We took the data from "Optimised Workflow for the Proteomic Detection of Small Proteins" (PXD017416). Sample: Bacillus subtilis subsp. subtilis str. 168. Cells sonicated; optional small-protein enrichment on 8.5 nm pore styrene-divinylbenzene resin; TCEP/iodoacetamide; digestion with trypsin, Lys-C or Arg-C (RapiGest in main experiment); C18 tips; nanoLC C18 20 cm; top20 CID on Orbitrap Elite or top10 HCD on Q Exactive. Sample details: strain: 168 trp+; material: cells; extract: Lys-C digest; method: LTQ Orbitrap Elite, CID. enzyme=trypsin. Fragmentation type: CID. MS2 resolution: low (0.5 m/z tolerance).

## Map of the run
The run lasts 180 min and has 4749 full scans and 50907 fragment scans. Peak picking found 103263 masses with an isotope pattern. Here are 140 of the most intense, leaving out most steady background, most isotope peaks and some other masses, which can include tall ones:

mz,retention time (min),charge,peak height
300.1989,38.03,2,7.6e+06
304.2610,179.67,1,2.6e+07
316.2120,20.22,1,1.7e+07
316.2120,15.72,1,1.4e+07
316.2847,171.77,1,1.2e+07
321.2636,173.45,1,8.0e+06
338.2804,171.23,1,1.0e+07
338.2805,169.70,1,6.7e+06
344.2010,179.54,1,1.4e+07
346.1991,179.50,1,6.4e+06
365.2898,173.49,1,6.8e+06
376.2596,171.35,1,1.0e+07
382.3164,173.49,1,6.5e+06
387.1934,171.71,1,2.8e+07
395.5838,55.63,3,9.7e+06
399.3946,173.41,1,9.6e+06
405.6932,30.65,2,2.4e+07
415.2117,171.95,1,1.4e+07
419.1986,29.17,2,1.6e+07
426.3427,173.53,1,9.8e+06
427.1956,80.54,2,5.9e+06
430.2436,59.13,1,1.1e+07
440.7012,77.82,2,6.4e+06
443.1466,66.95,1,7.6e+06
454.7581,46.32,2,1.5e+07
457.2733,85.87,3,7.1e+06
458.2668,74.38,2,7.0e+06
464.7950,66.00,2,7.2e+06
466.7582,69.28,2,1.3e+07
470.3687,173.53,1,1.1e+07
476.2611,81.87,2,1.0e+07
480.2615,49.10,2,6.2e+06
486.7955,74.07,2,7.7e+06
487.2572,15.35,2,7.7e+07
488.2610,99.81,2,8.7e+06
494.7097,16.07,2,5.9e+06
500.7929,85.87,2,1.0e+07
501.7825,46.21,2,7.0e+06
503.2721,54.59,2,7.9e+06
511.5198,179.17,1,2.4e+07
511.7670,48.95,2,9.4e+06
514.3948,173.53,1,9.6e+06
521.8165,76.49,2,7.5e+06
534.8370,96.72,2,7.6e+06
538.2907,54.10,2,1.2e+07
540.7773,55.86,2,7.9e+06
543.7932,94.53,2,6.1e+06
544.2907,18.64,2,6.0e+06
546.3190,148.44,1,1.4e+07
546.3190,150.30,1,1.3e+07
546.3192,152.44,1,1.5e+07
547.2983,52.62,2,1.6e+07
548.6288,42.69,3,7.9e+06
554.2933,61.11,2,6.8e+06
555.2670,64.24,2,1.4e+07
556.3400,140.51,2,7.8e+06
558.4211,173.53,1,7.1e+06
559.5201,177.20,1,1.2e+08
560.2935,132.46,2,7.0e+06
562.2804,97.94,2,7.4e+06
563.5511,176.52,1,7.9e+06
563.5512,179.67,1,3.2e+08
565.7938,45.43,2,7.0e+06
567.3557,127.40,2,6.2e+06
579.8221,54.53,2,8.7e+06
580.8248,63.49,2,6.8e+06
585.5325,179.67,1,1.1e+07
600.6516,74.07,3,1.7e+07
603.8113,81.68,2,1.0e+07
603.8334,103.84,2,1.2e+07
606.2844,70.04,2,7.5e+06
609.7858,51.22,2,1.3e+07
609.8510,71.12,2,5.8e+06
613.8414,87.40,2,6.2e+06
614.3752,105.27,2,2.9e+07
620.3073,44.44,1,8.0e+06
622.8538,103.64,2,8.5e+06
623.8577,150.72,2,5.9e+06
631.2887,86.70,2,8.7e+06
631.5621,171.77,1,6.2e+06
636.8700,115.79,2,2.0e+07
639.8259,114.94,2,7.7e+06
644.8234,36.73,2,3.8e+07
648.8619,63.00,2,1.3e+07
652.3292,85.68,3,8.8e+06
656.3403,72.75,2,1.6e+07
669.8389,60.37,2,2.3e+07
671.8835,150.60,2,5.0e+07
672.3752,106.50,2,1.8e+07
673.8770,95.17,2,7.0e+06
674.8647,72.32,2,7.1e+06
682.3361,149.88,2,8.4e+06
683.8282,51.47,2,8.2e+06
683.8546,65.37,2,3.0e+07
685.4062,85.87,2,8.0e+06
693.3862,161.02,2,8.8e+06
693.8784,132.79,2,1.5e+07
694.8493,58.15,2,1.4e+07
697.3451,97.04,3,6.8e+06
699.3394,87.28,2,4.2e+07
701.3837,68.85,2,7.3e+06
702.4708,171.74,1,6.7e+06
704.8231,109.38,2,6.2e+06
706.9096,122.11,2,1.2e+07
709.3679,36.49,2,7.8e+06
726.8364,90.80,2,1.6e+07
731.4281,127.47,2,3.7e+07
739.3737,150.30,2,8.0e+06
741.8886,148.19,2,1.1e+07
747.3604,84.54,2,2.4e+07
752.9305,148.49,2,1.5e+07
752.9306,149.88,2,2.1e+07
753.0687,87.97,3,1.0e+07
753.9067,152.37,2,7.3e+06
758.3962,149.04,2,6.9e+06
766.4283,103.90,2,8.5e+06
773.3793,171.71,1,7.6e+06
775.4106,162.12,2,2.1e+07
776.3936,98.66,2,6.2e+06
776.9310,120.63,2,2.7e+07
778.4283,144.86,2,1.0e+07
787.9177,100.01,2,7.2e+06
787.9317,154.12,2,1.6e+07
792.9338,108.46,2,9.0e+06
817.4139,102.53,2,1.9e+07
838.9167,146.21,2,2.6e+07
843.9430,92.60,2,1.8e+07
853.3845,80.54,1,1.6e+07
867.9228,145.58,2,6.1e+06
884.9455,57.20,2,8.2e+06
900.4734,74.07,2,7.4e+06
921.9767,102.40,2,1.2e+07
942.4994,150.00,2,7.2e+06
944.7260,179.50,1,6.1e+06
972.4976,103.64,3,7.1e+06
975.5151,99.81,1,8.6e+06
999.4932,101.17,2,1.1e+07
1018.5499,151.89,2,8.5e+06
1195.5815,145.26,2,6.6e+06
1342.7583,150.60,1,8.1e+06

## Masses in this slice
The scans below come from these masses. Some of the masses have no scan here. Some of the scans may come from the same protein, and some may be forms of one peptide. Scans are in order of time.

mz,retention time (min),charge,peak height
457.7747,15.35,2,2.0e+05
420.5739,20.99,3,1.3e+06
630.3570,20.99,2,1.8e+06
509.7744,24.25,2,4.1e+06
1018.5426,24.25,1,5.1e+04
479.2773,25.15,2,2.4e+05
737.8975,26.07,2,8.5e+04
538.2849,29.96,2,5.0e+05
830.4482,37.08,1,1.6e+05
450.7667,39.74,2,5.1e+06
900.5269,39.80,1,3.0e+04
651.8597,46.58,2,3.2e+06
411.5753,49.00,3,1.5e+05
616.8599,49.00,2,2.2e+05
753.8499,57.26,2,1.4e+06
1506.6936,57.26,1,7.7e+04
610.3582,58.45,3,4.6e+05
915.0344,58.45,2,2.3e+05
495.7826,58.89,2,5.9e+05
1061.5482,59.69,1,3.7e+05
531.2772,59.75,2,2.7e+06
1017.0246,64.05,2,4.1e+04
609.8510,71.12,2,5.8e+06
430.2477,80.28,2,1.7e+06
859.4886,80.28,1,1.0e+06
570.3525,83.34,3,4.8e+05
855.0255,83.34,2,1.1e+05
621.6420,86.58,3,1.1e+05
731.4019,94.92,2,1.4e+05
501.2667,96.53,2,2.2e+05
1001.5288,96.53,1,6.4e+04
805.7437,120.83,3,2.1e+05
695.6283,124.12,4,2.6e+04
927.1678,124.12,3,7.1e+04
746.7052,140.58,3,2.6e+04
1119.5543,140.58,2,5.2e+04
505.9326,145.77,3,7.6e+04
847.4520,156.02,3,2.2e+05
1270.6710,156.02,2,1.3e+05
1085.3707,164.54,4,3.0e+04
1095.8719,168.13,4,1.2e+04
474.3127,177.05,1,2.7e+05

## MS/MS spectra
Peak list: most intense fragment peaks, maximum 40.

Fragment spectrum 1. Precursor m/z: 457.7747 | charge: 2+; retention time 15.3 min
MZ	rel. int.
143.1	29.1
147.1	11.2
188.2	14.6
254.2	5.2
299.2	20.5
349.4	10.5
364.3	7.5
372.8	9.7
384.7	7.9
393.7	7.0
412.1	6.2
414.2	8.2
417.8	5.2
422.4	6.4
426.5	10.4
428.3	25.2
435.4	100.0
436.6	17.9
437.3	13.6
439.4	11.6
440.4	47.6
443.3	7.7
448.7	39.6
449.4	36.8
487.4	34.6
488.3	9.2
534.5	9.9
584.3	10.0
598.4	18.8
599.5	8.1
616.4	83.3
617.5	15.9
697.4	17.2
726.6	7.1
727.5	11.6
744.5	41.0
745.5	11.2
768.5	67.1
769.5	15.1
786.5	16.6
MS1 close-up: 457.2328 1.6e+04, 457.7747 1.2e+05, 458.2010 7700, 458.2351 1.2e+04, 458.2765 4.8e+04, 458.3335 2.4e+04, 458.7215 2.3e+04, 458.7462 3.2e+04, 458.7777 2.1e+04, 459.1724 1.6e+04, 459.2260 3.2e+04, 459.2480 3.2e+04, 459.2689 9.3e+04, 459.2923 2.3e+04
Ranking:
- (cam)-LQERLAK	favoured
Peak identities: 147.1: y1; 487.4: y4; 616.4: y5; 744.5: y6; 372.8: y6^2+; 299.2: b2; 428.3: b3; 584.3: b4; 697.4: b5; 349.4: b5^2+; 768.5: b6; 384.7: b6^2+; 598.4: y5-H2O; 726.6: y6-H2O; 727.5: y6-NH3; 143.1: a1; 448.7: precursor-H2O^2+; 488.3: y4 iso1; 599.5: y5-H2O iso1; 617.5: y5 iso1; 745.5: y6 iso1; 769.5: b6 iso1

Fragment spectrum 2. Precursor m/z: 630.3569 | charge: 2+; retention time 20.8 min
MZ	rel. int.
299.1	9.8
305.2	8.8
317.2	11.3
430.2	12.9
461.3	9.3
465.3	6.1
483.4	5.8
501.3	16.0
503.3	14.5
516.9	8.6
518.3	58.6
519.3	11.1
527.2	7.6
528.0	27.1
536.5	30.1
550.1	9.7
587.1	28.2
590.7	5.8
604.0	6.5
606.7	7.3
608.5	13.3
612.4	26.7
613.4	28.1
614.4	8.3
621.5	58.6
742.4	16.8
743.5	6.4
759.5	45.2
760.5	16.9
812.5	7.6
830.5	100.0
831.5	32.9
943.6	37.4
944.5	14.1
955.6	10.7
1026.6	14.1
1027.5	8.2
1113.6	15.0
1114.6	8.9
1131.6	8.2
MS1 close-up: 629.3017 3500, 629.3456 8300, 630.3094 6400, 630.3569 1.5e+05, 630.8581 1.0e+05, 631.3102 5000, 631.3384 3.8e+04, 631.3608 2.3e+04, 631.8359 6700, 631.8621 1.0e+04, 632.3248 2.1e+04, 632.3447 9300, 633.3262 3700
Ranking:
- STQIAQLGRASK	secure
Peak identities: 305.2: y3; 461.3: y4; 518.3: y5; 759.5: y7; 830.5: y8; 943.6: y9; 536.5: y10^2+; 587.1: y11^2+; 317.2: b3; 430.2: b4; 501.3: b5; 742.4: b7; 955.6: b9; 1026.6: b10; 1113.6: b11; 613.4: y6-H2O; 812.5: y8-H2O; 527.2: y10-H2O^2+; 299.1: b3-H2O; 483.4: b5-H2O; 612.4: b6-NH3; 621.5: precursor-H2O^2+; 519.3: y5 iso1; 743.5: b7 iso1; 760.5: y7 iso1; 831.5: y8 iso1; 944.5: y9 iso1; 1027.5: b10 iso1; 1114.6: b11 iso1

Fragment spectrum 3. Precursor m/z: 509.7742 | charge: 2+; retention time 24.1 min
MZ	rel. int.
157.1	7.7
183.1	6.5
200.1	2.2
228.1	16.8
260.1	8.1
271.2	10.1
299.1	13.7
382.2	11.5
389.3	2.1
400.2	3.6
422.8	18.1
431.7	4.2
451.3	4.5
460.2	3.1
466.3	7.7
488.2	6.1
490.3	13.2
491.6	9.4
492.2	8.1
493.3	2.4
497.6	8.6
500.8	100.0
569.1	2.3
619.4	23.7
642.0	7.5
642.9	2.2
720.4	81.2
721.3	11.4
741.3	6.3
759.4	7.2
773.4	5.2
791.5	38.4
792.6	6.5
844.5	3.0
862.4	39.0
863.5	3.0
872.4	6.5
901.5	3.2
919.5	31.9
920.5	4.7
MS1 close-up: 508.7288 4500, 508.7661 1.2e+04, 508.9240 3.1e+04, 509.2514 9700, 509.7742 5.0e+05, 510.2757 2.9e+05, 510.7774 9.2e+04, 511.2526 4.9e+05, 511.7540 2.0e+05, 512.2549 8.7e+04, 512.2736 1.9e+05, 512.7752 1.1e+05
Ranking:
- VGAATETELK	secure
Peak identities: 260.1: y2; 389.3: y3; 490.3: y4; 619.4: y5; 720.4: y6; 791.5: y7; 862.4: y8; 431.7: y8^2+; 919.5: y9; 460.2: y9^2+; 157.1: b2; 228.1: b3; 299.1: b4; 400.2: b5; 759.4: b8; 872.4: b9; 773.4: y7-H2O; 422.8: y8-H2O^2+; 901.5: y9-H2O; 382.2: b5-H2O; 741.3: b8-H2O; 200.1: a3; 271.2: a4; 500.8: precursor-H2O^2+; 721.3: y6 iso1; 792.6: y7 iso1; 863.5: y8 iso1; 920.5: y9 iso1

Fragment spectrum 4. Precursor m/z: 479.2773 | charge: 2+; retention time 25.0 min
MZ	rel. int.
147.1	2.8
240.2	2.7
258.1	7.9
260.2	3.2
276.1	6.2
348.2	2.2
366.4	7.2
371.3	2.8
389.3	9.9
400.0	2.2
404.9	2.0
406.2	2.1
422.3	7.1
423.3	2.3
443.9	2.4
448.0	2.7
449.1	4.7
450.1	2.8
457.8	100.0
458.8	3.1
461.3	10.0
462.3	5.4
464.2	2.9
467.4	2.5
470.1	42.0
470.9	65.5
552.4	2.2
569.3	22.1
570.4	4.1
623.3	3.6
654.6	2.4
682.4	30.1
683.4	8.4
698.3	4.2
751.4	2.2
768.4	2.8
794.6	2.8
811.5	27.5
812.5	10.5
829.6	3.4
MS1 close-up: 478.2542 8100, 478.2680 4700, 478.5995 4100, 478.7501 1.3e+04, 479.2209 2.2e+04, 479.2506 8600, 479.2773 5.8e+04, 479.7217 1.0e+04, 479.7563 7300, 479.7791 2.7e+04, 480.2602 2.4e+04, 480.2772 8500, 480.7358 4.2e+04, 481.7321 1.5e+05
Ranking:
- (carb)-GRNVVLEK	probable
Peak identities: 147.1: y1; 276.1: y2; 389.3: y3; 569.3: b5; 682.4: b6; 811.5: b7; 258.1: y2-H2O; 240.2: b2-NH3; 470.1: precursor-H2O^2+; 812.5: b7 iso1

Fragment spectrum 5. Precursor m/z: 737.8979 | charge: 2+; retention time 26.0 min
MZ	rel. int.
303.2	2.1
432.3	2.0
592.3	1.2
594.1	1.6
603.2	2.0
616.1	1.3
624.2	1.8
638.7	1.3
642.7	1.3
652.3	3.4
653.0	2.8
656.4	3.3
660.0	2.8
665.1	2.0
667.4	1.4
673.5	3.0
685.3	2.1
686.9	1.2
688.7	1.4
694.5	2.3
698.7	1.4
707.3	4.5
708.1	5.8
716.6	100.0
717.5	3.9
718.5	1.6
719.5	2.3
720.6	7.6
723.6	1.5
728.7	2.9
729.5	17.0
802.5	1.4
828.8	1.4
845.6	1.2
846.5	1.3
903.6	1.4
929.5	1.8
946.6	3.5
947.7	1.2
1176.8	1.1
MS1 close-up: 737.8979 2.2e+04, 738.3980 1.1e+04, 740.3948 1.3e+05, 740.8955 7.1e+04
Ranking: not identified

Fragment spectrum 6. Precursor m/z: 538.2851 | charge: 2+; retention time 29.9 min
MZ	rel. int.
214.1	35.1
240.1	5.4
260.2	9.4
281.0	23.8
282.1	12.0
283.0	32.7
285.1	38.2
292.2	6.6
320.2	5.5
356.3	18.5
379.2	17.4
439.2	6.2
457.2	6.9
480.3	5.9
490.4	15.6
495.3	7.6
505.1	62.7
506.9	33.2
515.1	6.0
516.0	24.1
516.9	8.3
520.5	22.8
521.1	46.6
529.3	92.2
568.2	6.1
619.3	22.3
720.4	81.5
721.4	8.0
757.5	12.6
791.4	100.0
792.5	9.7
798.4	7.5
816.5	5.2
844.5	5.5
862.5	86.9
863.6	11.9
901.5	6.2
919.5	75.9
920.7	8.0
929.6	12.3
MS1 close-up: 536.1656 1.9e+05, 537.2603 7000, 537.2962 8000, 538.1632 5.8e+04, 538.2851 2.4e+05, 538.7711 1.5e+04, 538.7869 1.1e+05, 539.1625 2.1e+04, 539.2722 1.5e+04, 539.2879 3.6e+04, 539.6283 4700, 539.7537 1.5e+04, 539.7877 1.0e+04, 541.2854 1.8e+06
Relative to scan 3, this peptide measures about 57.02 Da heavier. Recurring here: scan 3's y2, y4, y5, y6, y7, y8 and y9. Shifted by that mass: that scan's b2 to 214.1, b3 to 285.1, b4 to 356.3, b5 to 457.2, b8 to 816.5.
Ranking:
- (cam)-VGAATETELK	probable
Peak identities: 260.2: y2; 490.4: y4; 619.3: y5; 720.4: y6; 791.4: y7; 862.5: y8; 919.5: y9; 214.1: b2; 285.1: b3; 356.3: b4; 457.2: b5; 816.5: b8; 844.5: y8-H2O; 439.2: b5-H2O; 568.2: b6-H2O; 798.4: b8-H2O; 529.3: precursor-H2O^2+; 721.4: y6 iso1; 792.5: y7 iso1; 863.6: y8 iso1; 920.7: y9 iso1

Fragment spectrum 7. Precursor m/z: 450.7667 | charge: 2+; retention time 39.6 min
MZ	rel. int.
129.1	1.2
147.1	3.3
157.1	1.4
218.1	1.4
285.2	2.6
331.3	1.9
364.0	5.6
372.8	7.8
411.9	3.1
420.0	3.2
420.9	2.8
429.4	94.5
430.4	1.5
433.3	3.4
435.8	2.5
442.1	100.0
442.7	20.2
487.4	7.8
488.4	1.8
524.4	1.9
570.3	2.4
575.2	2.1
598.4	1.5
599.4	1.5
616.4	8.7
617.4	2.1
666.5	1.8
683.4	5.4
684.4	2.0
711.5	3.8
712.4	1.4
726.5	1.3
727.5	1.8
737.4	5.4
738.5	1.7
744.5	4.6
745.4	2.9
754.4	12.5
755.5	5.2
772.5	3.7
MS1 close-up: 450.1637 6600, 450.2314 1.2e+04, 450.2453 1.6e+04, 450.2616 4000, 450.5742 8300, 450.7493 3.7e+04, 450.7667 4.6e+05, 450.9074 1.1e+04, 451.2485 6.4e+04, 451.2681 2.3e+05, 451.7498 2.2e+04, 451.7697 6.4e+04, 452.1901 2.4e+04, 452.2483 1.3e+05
Ranking:
- (carb)-LQERLAK	probable
Peak identities: 147.1: y1; 218.1: y2; 331.3: y3; 487.4: y4; 616.4: y5; 744.5: y6; 372.8: y6^2+; 285.2: b2; 570.3: b4; 683.4: b5; 754.4: b6; 737.4: b6-NH3; 442.1: precursor-H2O^2+; 442.7: precursor-NH3^2+; 488.4: y4 iso1; 617.4: y5 iso1; 684.4: b5 iso1; 738.5: b6-NH3 iso1; 745.4: y6 iso1; 755.5: b6 iso1

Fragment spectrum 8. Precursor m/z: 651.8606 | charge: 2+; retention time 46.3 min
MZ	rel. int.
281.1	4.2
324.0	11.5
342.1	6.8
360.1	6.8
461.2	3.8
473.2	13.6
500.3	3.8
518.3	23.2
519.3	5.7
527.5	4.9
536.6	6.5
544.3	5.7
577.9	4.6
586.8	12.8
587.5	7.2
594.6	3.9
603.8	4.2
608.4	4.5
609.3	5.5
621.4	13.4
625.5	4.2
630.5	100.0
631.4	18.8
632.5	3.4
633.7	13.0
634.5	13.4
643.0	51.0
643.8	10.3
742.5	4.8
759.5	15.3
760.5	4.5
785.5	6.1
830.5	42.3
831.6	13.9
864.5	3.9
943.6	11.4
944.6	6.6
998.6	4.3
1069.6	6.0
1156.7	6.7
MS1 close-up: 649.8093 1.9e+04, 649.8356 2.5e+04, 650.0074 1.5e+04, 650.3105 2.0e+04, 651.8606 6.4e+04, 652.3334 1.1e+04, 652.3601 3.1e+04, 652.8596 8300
Compared with scan 2, the neutral mass is about 43.01 Da heavier. The peaks in common include that scan's y4, y5, y7, y8, y9, y10^2+ and y11^2+. Moved by the same mass: that scan's b3 to 360.1, b4 to 473.2, b5 to 544.3, b7 to 785.5, b9 to 998.6.
Ranking:
- (carb)-STQIAQLGRASK	probable
Peak identities: 461.2: y4; 518.3: y5; 631.4: y6; 759.5: y7; 830.5: y8; 943.6: y9; 536.6: y10^2+; 586.8: y11^2+; 360.1: b3; 473.2: b4; 544.3: b5; 785.5: b7; 998.6: b9; 1069.6: b10; 1156.7: b11; 500.3: y5-H2O; 742.5: y7-NH3; 577.9: y11-H2O^2+; 342.1: b3-H2O; 643.0: precursor-H2O^2+; 519.3: y5 iso1; 632.5: y6 iso1; 760.5: y7 iso1; 831.6: y8 iso1; 944.6: y9 iso1

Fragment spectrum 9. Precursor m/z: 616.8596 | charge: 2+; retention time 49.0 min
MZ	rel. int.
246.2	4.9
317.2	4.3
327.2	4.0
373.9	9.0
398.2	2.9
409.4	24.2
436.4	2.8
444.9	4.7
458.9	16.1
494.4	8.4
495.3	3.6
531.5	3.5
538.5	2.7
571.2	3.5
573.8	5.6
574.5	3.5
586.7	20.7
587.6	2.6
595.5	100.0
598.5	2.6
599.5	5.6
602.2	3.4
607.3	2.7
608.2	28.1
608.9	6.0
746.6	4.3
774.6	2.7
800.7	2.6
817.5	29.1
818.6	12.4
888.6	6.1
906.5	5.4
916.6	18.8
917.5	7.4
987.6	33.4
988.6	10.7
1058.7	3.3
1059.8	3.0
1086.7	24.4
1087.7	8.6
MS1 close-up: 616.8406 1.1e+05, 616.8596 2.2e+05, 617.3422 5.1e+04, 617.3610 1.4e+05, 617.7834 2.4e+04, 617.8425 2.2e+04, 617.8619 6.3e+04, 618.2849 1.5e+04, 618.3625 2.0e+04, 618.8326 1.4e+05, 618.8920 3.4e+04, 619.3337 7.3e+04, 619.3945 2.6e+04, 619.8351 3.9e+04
Ranking:
- (cam)-LRGTFNAVAVK	probable
Peak identities: 246.2: y2; 317.2: y3; 906.5: y9; 327.2: b2; 746.6: b6; 373.9: b6^2+; 817.5: b7; 409.4: b7^2+; 916.6: b8; 458.9: b8^2+; 987.6: b9; 494.4: b9^2+; 1086.7: b10; 1058.7: a10; 818.6: b7 iso1; 917.5: b8 iso1; 988.6: b9 iso1; 1087.7: b10 iso1

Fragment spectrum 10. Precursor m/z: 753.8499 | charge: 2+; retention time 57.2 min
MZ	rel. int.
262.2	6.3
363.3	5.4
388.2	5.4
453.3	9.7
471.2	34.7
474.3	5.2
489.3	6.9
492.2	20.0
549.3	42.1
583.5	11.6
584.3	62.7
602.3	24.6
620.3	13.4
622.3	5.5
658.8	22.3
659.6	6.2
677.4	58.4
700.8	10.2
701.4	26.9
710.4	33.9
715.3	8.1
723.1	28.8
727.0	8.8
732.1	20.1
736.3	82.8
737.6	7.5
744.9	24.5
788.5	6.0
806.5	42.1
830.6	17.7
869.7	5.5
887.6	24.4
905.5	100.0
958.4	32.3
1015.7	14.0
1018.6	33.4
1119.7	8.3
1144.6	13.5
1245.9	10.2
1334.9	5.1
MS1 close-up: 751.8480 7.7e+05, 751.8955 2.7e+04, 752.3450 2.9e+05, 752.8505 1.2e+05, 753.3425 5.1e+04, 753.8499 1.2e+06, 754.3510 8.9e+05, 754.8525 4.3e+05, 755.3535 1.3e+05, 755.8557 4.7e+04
Ranking:
- (carb)-ENTTIVEGAGETDK	probable
Peak identities: 262.2: y2; 363.3: y3; 492.2: y4; 549.3: y5; 620.3: y6; 677.4: y7; 806.5: y8; 905.5: y9; 453.3: y9^2+; 1018.6: y10; 1119.7: y11; 1334.9: y13; 388.2: b3; 489.3: b4; 602.3: b5; 701.4: b6; 830.6: b7; 887.6: b8; 958.4: b9; 1015.7: b10; 1144.6: b11; 1245.9: b12; 474.3: y4-H2O; 788.5: y8-H2O; 471.2: b4-H2O; 584.3: b5-H2O; 744.9: precursor-H2O^2+

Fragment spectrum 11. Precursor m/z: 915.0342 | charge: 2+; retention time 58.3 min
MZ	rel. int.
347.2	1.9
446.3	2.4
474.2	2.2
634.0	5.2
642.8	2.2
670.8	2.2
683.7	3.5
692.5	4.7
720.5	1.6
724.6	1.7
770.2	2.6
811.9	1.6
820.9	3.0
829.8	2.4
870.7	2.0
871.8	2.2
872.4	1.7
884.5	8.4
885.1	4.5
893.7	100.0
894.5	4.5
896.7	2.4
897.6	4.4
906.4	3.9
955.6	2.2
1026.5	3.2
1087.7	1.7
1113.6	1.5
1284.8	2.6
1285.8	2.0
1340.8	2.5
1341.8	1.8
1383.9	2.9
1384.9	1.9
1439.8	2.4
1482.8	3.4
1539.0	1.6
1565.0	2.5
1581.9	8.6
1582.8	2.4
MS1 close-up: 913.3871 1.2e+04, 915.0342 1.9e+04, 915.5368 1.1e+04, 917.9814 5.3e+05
Against scan 2, the neutral mass is about 569.35 Da heavier. Recurring here: scan 2's b9, b10 and b11.
Ranking:
- STQIAQLGRASK(carb)VVVTK	probable
Peak identities: 347.2: y3; 446.3: y4; 955.6: b9; 1026.5: b10; 1113.6: b11; 1284.8: b12; 642.8: b12^2+; 1383.9: b13; 1482.8: b14; 1581.9: b15; 1565.0: b15-NH3; 1285.8: b12 iso1; 1384.9: b13 iso1; 1582.8: b15 iso1

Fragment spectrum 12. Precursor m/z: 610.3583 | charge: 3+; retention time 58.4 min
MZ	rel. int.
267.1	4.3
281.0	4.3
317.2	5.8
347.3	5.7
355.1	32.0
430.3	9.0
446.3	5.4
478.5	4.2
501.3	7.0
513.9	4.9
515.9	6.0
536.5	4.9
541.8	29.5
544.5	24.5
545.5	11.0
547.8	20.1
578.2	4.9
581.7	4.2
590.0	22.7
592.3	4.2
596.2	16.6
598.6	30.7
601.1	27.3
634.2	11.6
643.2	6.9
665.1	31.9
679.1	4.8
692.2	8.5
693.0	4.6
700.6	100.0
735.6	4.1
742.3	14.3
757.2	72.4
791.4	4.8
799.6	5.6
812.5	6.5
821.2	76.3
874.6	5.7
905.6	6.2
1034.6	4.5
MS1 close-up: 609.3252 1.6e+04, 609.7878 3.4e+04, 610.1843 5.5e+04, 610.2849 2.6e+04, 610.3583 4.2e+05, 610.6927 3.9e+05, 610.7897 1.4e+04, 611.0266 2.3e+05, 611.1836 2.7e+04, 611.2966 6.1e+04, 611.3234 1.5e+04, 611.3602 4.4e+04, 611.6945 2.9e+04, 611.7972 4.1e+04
Compared with scan 2, this peptide measures about 569.35 Da heavier. The peaks in common include that scan's b3, b4 and b5. Moved by the same mass, divided by the ion's charge: that scan's y3 to 874.6 (y8 here), y10^2+ to 821.2 (y15^2+ here).
Ranking:
- STQIAQLGRASK(carb)VVVTK	probable
Peak identities: 347.3: y3; 446.3: y4; 874.6: y8; 515.9: y9^2+; 544.5: y10^2+; 601.1: y11^2+; 665.1: y12^2+; 700.6: y13^2+; 757.2: y14^2+; 821.2: y15^2+; 547.8: y15^3+; 317.2: b3; 430.3: b4; 501.3: b5; 478.5: b9^2+; 513.9: b10^2+; 742.3: b14^2+; 791.4: b15^2+; 634.2: b12-H2O^2+ or b12-NH3^2+; 692.2: b13^2+ or y13-NH3^2+

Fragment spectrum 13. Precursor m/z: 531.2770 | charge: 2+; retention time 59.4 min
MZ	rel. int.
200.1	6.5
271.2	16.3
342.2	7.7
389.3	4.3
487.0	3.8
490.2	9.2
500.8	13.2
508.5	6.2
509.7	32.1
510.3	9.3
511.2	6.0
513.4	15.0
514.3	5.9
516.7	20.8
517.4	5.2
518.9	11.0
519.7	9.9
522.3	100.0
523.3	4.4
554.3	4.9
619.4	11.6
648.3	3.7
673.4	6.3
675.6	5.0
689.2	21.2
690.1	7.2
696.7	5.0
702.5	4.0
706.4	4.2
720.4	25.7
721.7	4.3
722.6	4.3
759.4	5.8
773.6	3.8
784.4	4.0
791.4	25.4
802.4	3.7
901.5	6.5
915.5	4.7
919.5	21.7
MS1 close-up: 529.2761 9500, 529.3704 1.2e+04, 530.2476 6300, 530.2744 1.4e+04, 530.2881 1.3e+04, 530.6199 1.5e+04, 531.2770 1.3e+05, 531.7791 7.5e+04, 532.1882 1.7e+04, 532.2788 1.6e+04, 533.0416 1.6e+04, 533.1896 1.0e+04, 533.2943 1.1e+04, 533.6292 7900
Relative to scan 6, this peptide measures about 14.02 Da lighter. Recurring here: scan 6's y4, y5, y6, y7 and y9. Moved by the same mass: that scan's b2 to 200.1, b3 to 271.2, b4 to 342.2, b8 to 802.4.
Ranking:
- (carb)-VGAATETELK	probable
Peak identities: 389.3: y3; 490.2: y4; 619.4: y5; 720.4: y6; 791.4: y7; 919.5: y9; 200.1: b2; 271.2: b3; 342.2: b4; 673.4: b7; 802.4: b8; 915.5: b9; 702.5: y6-H2O; 901.5: y9-H2O; 554.3: b6-H2O; 784.4: b8-H2O; 522.3: precursor-H2O^2+

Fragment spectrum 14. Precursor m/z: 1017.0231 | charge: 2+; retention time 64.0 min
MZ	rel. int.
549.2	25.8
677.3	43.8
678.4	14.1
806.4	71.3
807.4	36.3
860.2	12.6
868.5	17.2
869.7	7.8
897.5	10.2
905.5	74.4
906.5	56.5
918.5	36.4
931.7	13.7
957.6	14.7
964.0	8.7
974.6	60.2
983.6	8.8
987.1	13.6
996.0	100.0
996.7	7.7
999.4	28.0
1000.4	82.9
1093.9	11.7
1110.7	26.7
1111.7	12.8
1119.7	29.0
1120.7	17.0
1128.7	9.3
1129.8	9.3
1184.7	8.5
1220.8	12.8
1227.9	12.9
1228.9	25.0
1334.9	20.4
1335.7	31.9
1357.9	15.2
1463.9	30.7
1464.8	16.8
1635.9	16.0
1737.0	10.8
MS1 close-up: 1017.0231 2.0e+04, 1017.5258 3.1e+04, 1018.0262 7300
Relative to scan 10, the neutral mass is about 526.35 Da heavier. Shared peaks include that scan's y5, y7, y8, y9, y11 and y13. Moved by the same mass: that scan's b5 to 1128.7 (b10 here), b6 to 1227.9 (b11 here).
Ranking:
- VVVTK(carb)ENTTIVEGAGETDK	probable
Peak identities: 549.2: y5; 677.3: y7; 806.4: y8; 905.5: y9; 1119.7: y11; 1220.8: y12; 1334.9: y13; 1463.9: y14; 868.5: y16^2+; 1128.7: b10; 1227.9: b11; 897.5: b8-NH3; 1110.7: b10-H2O; 678.4: y7 iso1; 807.4: y8 iso1; 1120.7: y11 iso1; 1464.8: y14 iso1

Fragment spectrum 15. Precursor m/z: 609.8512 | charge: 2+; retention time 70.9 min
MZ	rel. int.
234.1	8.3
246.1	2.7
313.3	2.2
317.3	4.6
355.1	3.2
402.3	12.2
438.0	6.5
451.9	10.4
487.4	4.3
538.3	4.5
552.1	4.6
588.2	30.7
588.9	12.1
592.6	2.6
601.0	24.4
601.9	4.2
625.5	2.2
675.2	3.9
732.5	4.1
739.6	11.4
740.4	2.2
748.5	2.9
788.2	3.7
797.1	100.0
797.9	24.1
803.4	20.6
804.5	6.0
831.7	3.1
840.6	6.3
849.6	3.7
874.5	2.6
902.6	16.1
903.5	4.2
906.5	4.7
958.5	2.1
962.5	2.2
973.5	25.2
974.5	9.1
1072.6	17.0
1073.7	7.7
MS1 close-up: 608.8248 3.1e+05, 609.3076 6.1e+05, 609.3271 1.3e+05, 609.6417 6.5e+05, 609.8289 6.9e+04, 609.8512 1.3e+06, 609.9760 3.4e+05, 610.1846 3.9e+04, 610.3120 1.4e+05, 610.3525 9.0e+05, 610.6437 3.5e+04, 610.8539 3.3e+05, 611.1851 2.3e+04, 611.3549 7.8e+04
Relative to scan 9, the neutral mass is about 14.02 Da lighter. Recurring here: that scan's y2, y3 and y9. Shifted by that mass, divided by the ion's charge: scan 9's b2 to 313.3, b6 to 732.5, b7 to 803.4, b7^2+ to 402.3, b8 to 902.6.
Ranking:
- (carb)-LRGTFNAVAVK	favoured
Peak identities: 246.1: y2; 317.3: y3; 487.4: y5; 748.5: y7; 849.6: y8; 906.5: y9; 313.3: b2; 732.5: b6; 803.4: b7; 402.3: b7^2+; 902.6: b8; 451.9: b8^2+; 973.5: b9; 1072.6: b10; 874.5: a8; 601.0: precursor-H2O^2+; 804.5: b7 iso1; 903.5: b8 iso1; 974.5: b9 iso1; 1073.7: b10 iso1

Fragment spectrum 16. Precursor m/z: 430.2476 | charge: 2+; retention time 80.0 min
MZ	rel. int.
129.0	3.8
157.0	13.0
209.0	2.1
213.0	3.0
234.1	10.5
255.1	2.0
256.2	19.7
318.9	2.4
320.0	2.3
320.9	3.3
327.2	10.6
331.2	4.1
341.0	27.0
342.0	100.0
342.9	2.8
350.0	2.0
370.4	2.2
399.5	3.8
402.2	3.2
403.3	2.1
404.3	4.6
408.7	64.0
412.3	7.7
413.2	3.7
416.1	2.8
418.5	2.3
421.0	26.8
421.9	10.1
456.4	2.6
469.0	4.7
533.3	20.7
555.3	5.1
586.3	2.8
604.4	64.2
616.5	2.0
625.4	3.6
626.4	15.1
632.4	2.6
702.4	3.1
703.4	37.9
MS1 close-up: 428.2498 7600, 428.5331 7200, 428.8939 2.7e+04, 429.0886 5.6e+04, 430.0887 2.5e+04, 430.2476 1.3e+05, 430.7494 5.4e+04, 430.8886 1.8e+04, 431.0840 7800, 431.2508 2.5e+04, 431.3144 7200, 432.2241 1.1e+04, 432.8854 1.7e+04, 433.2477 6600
Ranking:
- (carb)-LVAEVASK	probable
Peak identities: 234.1: y2; 404.3: y4; 533.3: y5; 604.4: y6; 703.4: y7; 157.0: b1; 256.2: b2; 327.2: b3; 456.4: b4; 555.3: b5; 626.4: b6; 586.3: y6-H2O; 421.0: precursor-H2O^2+

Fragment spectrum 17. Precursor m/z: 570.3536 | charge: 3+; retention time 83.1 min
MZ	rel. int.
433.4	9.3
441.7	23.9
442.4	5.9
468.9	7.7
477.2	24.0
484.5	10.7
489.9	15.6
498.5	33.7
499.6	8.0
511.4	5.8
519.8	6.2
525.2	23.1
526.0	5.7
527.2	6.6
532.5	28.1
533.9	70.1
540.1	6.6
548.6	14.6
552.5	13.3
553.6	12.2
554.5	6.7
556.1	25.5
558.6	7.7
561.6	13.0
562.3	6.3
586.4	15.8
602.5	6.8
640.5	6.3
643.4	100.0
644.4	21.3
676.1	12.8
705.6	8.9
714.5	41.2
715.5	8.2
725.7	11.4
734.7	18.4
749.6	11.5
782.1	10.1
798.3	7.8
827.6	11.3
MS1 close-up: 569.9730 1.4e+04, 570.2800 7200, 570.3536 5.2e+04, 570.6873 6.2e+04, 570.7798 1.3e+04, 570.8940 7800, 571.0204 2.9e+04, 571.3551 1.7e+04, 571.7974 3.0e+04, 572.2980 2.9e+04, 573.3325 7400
Ranking:
- LQERLAK(carb)LAGGVAVIK	uncertain
- (carb)-LQERLAKLAGGVAVIK	outside chance
Peak identities, taking the likeliest candidate: 586.4: y6; 643.4: y7; 714.5: y8; 827.6: y9; 734.7: y14^2+; 498.5: b8^2+; 533.9: b9^2+; 562.3: b10^2+; 676.1: b13^2+; 782.1: b15^2+; 511.4: y5-H2O; 725.7: b14^2+ or y14-H2O^2+; 644.4: y7 iso1; 715.5: y8 iso1

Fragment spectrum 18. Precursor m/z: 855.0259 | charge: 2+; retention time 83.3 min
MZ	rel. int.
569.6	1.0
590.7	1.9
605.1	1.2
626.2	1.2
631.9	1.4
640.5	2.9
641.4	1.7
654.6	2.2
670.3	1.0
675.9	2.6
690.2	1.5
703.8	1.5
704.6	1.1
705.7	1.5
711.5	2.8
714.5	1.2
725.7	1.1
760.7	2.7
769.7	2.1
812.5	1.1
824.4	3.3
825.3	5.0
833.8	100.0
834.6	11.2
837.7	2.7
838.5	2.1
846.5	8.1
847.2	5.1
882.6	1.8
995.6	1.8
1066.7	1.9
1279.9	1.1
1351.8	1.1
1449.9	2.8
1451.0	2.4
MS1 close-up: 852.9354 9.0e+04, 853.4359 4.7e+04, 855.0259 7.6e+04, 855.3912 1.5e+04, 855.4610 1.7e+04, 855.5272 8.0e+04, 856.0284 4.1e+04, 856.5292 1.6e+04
Ranking:
- LQERLAK(carb)LAGGVAVIK	favoured
- (carb)-LQERLAKLAGGVAVIK	outside chance
Peak identities, taking the likeliest candidate: 640.5: b5; 711.5: b6; 882.6: b7; 1066.7: b9; 675.9: b13^2+; 1449.9: b14

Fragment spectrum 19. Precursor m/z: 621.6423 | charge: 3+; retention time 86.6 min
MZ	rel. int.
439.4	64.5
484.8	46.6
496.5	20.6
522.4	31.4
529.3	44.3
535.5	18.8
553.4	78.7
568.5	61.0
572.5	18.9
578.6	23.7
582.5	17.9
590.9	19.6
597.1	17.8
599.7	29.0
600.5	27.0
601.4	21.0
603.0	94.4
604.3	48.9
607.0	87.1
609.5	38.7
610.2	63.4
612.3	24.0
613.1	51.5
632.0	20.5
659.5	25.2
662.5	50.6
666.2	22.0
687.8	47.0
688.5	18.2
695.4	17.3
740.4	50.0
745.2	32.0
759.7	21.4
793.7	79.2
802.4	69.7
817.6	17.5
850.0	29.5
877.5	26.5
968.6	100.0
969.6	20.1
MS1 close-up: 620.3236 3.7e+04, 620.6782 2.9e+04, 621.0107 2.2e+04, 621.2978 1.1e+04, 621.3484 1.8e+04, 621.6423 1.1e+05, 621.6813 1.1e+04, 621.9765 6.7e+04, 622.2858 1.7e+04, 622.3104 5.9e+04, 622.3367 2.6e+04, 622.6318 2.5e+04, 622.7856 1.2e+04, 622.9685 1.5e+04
Ranking:
- QMDNGLVHPAYDYVLK	secure
Peak identities: 522.4: y4; 968.6: y8; 484.8: y8^2+; 553.4: y9^2+; 603.0: y10^2+; 687.8: y12^2+; 745.2: y13^2+; 877.5: b8-H2O; 850.0: b15-H2O^2+; 659.5: y11^2+ or b6; 802.4: b14^2+ or y14^2+; 969.6: y8 iso1

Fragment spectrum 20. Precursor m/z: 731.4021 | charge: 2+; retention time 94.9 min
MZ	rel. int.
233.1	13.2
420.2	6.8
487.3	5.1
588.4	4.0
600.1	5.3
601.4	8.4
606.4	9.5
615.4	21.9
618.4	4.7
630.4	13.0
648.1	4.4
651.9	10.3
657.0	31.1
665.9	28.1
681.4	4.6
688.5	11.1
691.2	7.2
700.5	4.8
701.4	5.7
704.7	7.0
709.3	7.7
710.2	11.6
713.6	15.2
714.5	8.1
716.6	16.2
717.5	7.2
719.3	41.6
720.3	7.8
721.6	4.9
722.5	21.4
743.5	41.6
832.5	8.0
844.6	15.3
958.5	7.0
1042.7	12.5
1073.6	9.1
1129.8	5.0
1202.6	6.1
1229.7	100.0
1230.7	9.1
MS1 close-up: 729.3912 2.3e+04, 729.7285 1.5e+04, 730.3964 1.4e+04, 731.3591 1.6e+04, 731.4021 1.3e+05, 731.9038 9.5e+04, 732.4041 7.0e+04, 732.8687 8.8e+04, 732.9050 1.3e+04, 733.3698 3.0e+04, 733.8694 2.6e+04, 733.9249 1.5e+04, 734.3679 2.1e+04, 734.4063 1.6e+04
Ranking:
- KFGSPLITNDGVTI	secure
Peak identities: 233.1: y2; 618.4: y6; 719.3: y7; 832.5: y8; 1042.7: y10; 1129.8: y11; 420.2: b4; 630.4: b6; 743.5: b7; 844.6: b8; 958.5: b9; 1073.6: b10; 1229.7: b12; 615.4: b12^2+; 665.9: b13^2+; 487.3: y5-NH3; 601.4: y6-NH3; 701.4: y7-H2O; 606.4: b12-H2O^2+; 657.0: b13-H2O^2+; 722.5: precursor-H2O^2+; 720.3: y7 iso1; 1230.7: b12 iso1

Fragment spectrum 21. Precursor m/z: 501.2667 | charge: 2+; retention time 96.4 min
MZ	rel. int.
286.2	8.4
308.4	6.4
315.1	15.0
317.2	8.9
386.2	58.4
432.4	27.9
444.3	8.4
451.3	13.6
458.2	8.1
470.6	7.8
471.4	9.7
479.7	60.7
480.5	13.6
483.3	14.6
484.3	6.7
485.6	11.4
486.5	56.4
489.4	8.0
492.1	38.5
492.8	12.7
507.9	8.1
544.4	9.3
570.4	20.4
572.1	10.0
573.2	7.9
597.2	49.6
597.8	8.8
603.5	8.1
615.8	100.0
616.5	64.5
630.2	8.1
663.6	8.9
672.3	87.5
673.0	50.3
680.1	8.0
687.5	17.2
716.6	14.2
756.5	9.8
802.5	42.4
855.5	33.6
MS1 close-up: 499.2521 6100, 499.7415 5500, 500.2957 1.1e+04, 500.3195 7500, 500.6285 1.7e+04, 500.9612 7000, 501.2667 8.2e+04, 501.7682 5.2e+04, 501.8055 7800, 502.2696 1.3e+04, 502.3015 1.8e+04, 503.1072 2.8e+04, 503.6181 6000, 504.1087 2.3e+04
Ranking:
- (carb)-GVDALADAVK	probable
Peak identities: 317.2: y3; 432.4: y4; 616.5: y6; 687.5: y7; 802.5: y8; 451.3: y9^2+; 386.2: b4; 570.4: b6; 756.5: b8; 855.5: b9; 471.4: a5; 492.1: precursor-H2O^2+

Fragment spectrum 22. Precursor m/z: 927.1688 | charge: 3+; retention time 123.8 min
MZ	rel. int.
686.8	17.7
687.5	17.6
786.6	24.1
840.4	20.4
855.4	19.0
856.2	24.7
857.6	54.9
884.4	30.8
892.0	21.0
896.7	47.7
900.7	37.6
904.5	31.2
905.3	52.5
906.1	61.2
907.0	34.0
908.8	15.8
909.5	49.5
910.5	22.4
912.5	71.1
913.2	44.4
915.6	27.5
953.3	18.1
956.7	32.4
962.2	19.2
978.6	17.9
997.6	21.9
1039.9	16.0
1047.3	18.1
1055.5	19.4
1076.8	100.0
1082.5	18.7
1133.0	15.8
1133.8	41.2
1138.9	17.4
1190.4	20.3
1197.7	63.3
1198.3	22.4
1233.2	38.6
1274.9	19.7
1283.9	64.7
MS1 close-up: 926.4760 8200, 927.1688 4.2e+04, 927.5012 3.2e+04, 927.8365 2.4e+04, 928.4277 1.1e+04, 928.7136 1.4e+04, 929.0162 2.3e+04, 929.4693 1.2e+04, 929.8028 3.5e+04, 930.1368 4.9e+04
Ranking:
- NVTAGANPVGVRKGMEQAVNVAIENLK	secure
Peak identities: 687.5: y6; 786.6: y7; 978.6: y18^2+; 1076.8: y20^2+; 1133.8: y21^2+; 1197.7: y23^2+; 1233.2: y24^2+; 1283.9: y25^2+; 855.4: b17^2+; 997.6: b20^2+; 1047.3: b21^2+; 1082.5: b22^2+; 1274.9: y25-H2O^2+; 900.7: y8 or y16^2+

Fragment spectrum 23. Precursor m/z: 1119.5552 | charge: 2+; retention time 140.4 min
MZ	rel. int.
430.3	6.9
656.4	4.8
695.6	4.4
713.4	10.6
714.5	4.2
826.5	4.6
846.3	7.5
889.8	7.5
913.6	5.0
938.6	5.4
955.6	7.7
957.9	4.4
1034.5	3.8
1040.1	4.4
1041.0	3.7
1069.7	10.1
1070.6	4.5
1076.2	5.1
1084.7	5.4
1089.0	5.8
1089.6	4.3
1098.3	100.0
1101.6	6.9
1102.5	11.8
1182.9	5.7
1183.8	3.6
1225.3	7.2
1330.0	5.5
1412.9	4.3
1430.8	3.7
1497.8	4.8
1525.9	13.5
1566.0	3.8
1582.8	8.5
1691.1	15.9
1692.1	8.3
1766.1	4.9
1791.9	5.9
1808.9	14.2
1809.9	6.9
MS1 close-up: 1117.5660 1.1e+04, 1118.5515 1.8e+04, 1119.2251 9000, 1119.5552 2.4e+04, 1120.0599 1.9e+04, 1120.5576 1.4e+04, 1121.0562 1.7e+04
Ranking:
- (carb)-GAGTMSPYTFLRSIGPEPWK	probable
Peak identities: 430.3: y3; 656.4: y5; 713.4: y6; 826.5: y7; 913.6: y8; 1069.7: y9; 1182.9: y10; 1330.0: y11; 1430.8: y12; 1691.1: y14; 846.3: y14^2+; 889.8: y15^2+; 1525.9: b14; 1582.8: b15; 1808.9: b17; 695.6: y6-H2O; 1791.9: b17-NH3; 1497.8: a14; 714.5: y6 iso1; 1070.6: y9 iso1; 1183.8: y10 iso1; 1692.1: y14 iso1; 1809.9: b17 iso1

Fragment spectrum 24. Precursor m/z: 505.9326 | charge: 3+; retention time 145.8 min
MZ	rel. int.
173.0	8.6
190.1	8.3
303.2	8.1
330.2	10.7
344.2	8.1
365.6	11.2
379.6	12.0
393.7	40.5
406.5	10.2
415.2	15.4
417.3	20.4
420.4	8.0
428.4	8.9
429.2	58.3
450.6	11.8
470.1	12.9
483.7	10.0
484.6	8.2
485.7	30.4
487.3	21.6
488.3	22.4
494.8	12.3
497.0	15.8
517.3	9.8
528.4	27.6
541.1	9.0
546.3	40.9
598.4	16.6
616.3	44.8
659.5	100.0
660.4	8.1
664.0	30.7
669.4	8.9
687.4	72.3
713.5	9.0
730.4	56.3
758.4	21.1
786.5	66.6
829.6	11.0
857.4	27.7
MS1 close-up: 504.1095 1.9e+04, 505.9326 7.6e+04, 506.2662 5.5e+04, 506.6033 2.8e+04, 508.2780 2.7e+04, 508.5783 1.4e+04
Compared with scan 22, this peptide measures about 1263.71 Da lighter. Recurring here: scan 22's y6 and y7. Moved by the same mass, divided by the ion's charge: scan 22's b20^2+ to 365.6 (b7^2+ here), b21^2+ to 415.2 (b8^2+ here).
Ranking:
- GMEQAVNVAIENLK	probable
Peak identities: 687.4: y6; 786.5: y7; 393.7: y7^2+; 517.3: b5; 365.6: b7^2+; 829.6: b8; 415.2: b8^2+; 669.4: y6-H2O; 429.2: b4-NH3; 406.5: b8-H2O^2+; 450.6: b9^2+ or y8^2+; 598.4: y5-H2O or b6-H2O; 616.3: y5 or b6

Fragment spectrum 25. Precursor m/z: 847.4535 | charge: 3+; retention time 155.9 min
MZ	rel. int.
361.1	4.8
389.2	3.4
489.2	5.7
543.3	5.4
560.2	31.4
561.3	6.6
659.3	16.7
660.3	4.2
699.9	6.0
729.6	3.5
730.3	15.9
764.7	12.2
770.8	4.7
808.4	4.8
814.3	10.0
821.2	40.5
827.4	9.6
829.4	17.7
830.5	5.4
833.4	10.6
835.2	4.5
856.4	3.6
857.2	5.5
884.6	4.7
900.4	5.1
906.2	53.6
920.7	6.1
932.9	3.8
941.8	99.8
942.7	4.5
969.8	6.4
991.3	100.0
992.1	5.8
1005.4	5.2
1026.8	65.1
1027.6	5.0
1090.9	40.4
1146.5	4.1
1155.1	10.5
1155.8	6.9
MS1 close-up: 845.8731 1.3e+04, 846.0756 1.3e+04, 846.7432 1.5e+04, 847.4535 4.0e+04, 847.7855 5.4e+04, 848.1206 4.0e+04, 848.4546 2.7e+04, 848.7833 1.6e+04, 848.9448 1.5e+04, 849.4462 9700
Ranking:
- (carb)-GMEQAVNVAIENLKEISKPIEGK	uncertain
Peak identities: 543.3: y5; 884.6: y16^2+; 941.8: y17^2+; 991.3: y18^2+; 1026.8: y19^2+; 1090.9: y20^2+; 1155.1: y21^2+; 814.3: y22^3+; 361.1: b3; 489.2: b4; 560.2: b5; 659.3: b6; 561.3: b5 iso1; 660.3: b6 iso1

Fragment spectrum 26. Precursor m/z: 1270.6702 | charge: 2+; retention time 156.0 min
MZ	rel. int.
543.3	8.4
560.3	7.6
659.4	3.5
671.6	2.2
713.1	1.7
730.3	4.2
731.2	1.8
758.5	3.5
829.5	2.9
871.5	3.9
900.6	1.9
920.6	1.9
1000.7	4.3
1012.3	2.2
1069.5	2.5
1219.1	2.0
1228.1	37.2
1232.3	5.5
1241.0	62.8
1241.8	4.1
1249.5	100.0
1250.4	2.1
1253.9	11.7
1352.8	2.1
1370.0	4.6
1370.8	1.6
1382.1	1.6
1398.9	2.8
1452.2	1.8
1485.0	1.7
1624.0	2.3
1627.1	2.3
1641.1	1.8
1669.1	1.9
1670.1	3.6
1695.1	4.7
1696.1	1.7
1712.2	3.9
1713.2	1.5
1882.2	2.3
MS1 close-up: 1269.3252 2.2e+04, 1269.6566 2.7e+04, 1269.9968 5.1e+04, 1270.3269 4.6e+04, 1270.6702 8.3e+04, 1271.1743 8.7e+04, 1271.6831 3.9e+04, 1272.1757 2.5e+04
Ranking:
- GMEQAVNVAIENLK(carb)EISKPIEGK	probable
Peak identities: 543.3: y5; 671.6: y6; 758.5: y7; 871.5: y8; 1000.7: y9; 1398.9: y12; 1712.2: y15; 730.3: b7; 829.5: b8; 900.6: b9; 1370.0: b13; 1670.1: b15; 1624.0: y14-NH3; 1695.1: y15-NH3; 1352.8: b13-NH3; 731.2: b7 iso1; 1370.8: b13 iso1; 1696.1: y15-NH3 iso1; 1713.2: y15 iso1

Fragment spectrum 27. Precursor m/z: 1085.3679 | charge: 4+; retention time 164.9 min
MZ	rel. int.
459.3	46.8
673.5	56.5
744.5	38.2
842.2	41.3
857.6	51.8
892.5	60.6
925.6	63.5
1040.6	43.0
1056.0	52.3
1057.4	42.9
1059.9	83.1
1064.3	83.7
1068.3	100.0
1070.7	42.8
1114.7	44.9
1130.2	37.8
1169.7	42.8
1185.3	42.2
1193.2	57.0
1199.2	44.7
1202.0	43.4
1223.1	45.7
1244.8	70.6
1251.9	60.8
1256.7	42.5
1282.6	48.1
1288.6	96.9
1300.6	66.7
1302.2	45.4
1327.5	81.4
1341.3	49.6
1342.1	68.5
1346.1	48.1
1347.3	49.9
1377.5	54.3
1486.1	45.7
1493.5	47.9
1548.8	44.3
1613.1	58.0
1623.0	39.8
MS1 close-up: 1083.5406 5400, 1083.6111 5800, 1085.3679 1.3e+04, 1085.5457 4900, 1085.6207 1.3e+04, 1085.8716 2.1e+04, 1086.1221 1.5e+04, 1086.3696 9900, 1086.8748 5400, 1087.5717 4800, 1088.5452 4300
Ranking:
- ITNIQEILPVLEQVVQ(deam)QGKPLLLIAEDVEGEALATLVVNK	outside chance
- ITNIQEILPVLEQ(deam)VVQQGKPLLLIAEDVEGEALATLVVNK	outside chance
- ITNIQEILPVLEQVVQQ(deam)GKPLLLIAEDVEGEALATLVVNK	outside chance
- ITNIQEILPVLEQVVQQGKPLLLIAEDVEGEALATLVVNK selected as M+1	outside chance
Peak identities, taking the likeliest candidate: 459.3: y4; 673.5: y6; 744.5: y7; 857.6: y8; 1057.4: y10; 1114.7: y11; 1056.0: y20^2+; 925.6: b8; 1341.3: b24^2+; 1548.8: b28^2+; 1613.1: b29^2+

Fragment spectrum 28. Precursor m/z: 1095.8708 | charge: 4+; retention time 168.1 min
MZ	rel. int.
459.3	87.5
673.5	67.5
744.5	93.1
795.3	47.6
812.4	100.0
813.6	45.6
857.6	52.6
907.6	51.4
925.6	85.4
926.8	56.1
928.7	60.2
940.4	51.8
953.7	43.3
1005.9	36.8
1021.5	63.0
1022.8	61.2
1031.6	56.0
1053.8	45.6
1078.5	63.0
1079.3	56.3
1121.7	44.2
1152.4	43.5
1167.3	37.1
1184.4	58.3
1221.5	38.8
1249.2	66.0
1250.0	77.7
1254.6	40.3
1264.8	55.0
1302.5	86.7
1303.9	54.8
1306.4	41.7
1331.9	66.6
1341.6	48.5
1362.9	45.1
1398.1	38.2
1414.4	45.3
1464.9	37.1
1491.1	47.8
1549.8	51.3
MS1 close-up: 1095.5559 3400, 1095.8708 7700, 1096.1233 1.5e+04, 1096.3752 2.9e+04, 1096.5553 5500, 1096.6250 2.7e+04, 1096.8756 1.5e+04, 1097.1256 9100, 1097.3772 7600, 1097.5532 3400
Ranking: unidentified

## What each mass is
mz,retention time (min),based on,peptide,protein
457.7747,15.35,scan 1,(cam)-LQERLAK (uncertain),"groEL, if the peptide is right"
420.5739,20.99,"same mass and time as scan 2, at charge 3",STQIAQLGRASK,groEL
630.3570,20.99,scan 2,STQIAQLGRASK,groEL
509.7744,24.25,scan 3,VGAATETELK,groEL
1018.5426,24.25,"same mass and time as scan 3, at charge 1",VGAATETELK,groEL
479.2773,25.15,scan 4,(carb)-GRNVVLEK,groEL
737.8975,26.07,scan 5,not assigned,-
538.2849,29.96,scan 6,(cam)-VGAATETELK,groEL
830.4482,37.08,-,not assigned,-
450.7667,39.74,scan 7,(carb)-LQERLAK,groEL
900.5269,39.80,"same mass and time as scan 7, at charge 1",(carb)-LQERLAK,groEL
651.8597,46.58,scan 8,(carb)-STQIAQLGRASK,groEL
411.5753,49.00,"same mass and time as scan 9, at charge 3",(cam)-LRGTFNAVAVK,groEL
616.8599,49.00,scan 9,(cam)-LRGTFNAVAVK,groEL
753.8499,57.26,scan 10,(carb)-ENTTIVEGAGETDK,groEL
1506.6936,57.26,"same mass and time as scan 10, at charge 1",(carb)-ENTTIVEGAGETDK,groEL
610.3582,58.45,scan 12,STQIAQLGRASK(carb)VVVTK,groEL
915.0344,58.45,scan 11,STQIAQLGRASK(carb)VVVTK,groEL
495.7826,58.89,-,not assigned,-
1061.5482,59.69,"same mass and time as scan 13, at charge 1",(carb)-VGAATETELK,groEL
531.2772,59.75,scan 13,(carb)-VGAATETELK,groEL
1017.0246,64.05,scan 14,VVVTK(carb)ENTTIVEGAGETDK,groEL
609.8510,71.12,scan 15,(carb)-LRGTFNAVAVK (uncertain),"groEL, if the peptide is right"
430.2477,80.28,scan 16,(carb)-LVAEVASK,groEL
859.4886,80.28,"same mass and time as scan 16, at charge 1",(carb)-LVAEVASK,groEL
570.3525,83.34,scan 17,LQERLAK(carb)LAGGVAVIK (site uncertain),groEL
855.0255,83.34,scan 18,LQERLAK(carb)LAGGVAVIK (site uncertain),groEL
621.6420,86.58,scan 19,QMDNGLVHPAYDYVLK,glyQ
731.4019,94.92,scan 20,KFGSPLITNDGVTI,groEL
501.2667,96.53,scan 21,(carb)-GVDALADAVK,groEL
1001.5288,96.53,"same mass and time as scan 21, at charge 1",(carb)-GVDALADAVK,groEL
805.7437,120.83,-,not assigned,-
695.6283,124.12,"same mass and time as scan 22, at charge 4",NVTAGANPVGVRKGMEQAVNVAIENLK,a variant or close relative of groEL
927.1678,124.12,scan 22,NVTAGANPVGVRKGMEQAVNVAIENLK,a variant or close relative of groEL
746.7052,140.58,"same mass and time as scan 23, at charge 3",(carb)-GAGTMSPYTFLRSIGPEPWK,glyQ
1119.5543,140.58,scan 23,(carb)-GAGTMSPYTFLRSIGPEPWK,glyQ
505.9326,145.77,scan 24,GMEQAVNVAIENLK,a variant or close relative of groEL
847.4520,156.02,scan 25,(carb)-GMEQAVNVAIENLKEISKPIEGK (only a guess),"a variant or close relative of groEL, if the peptide is right"
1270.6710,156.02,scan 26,GMEQAVNVAIENLK(carb)EISKPIEGK,a variant or close relative of groEL
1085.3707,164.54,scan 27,ITNIQEILPVLEQVVQ(deam)QGKPLLLIAEDVEGEALATLVVNK (only a guess),"groEL, if the peptide is right"
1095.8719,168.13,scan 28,not assigned,-
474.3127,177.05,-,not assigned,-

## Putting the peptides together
- Scans 2, 3, 4, 6, 7, 8, 9, 10, 11, 12, 13, 14, 16, 17, 18, 20, 21, 22, 24 and 26: 15 peptides of Chaperonin GroEL (groEL, P28598) or of its close relatives. Scans 1, 15, 25 and 27 may belong here too.
- Scans 19 and 23: 2 peptides of Glycine--tRNA ligase alpha subunit (glyQ, P54380). These scans cover residues 30-49 and 223-238 of its 295 residues.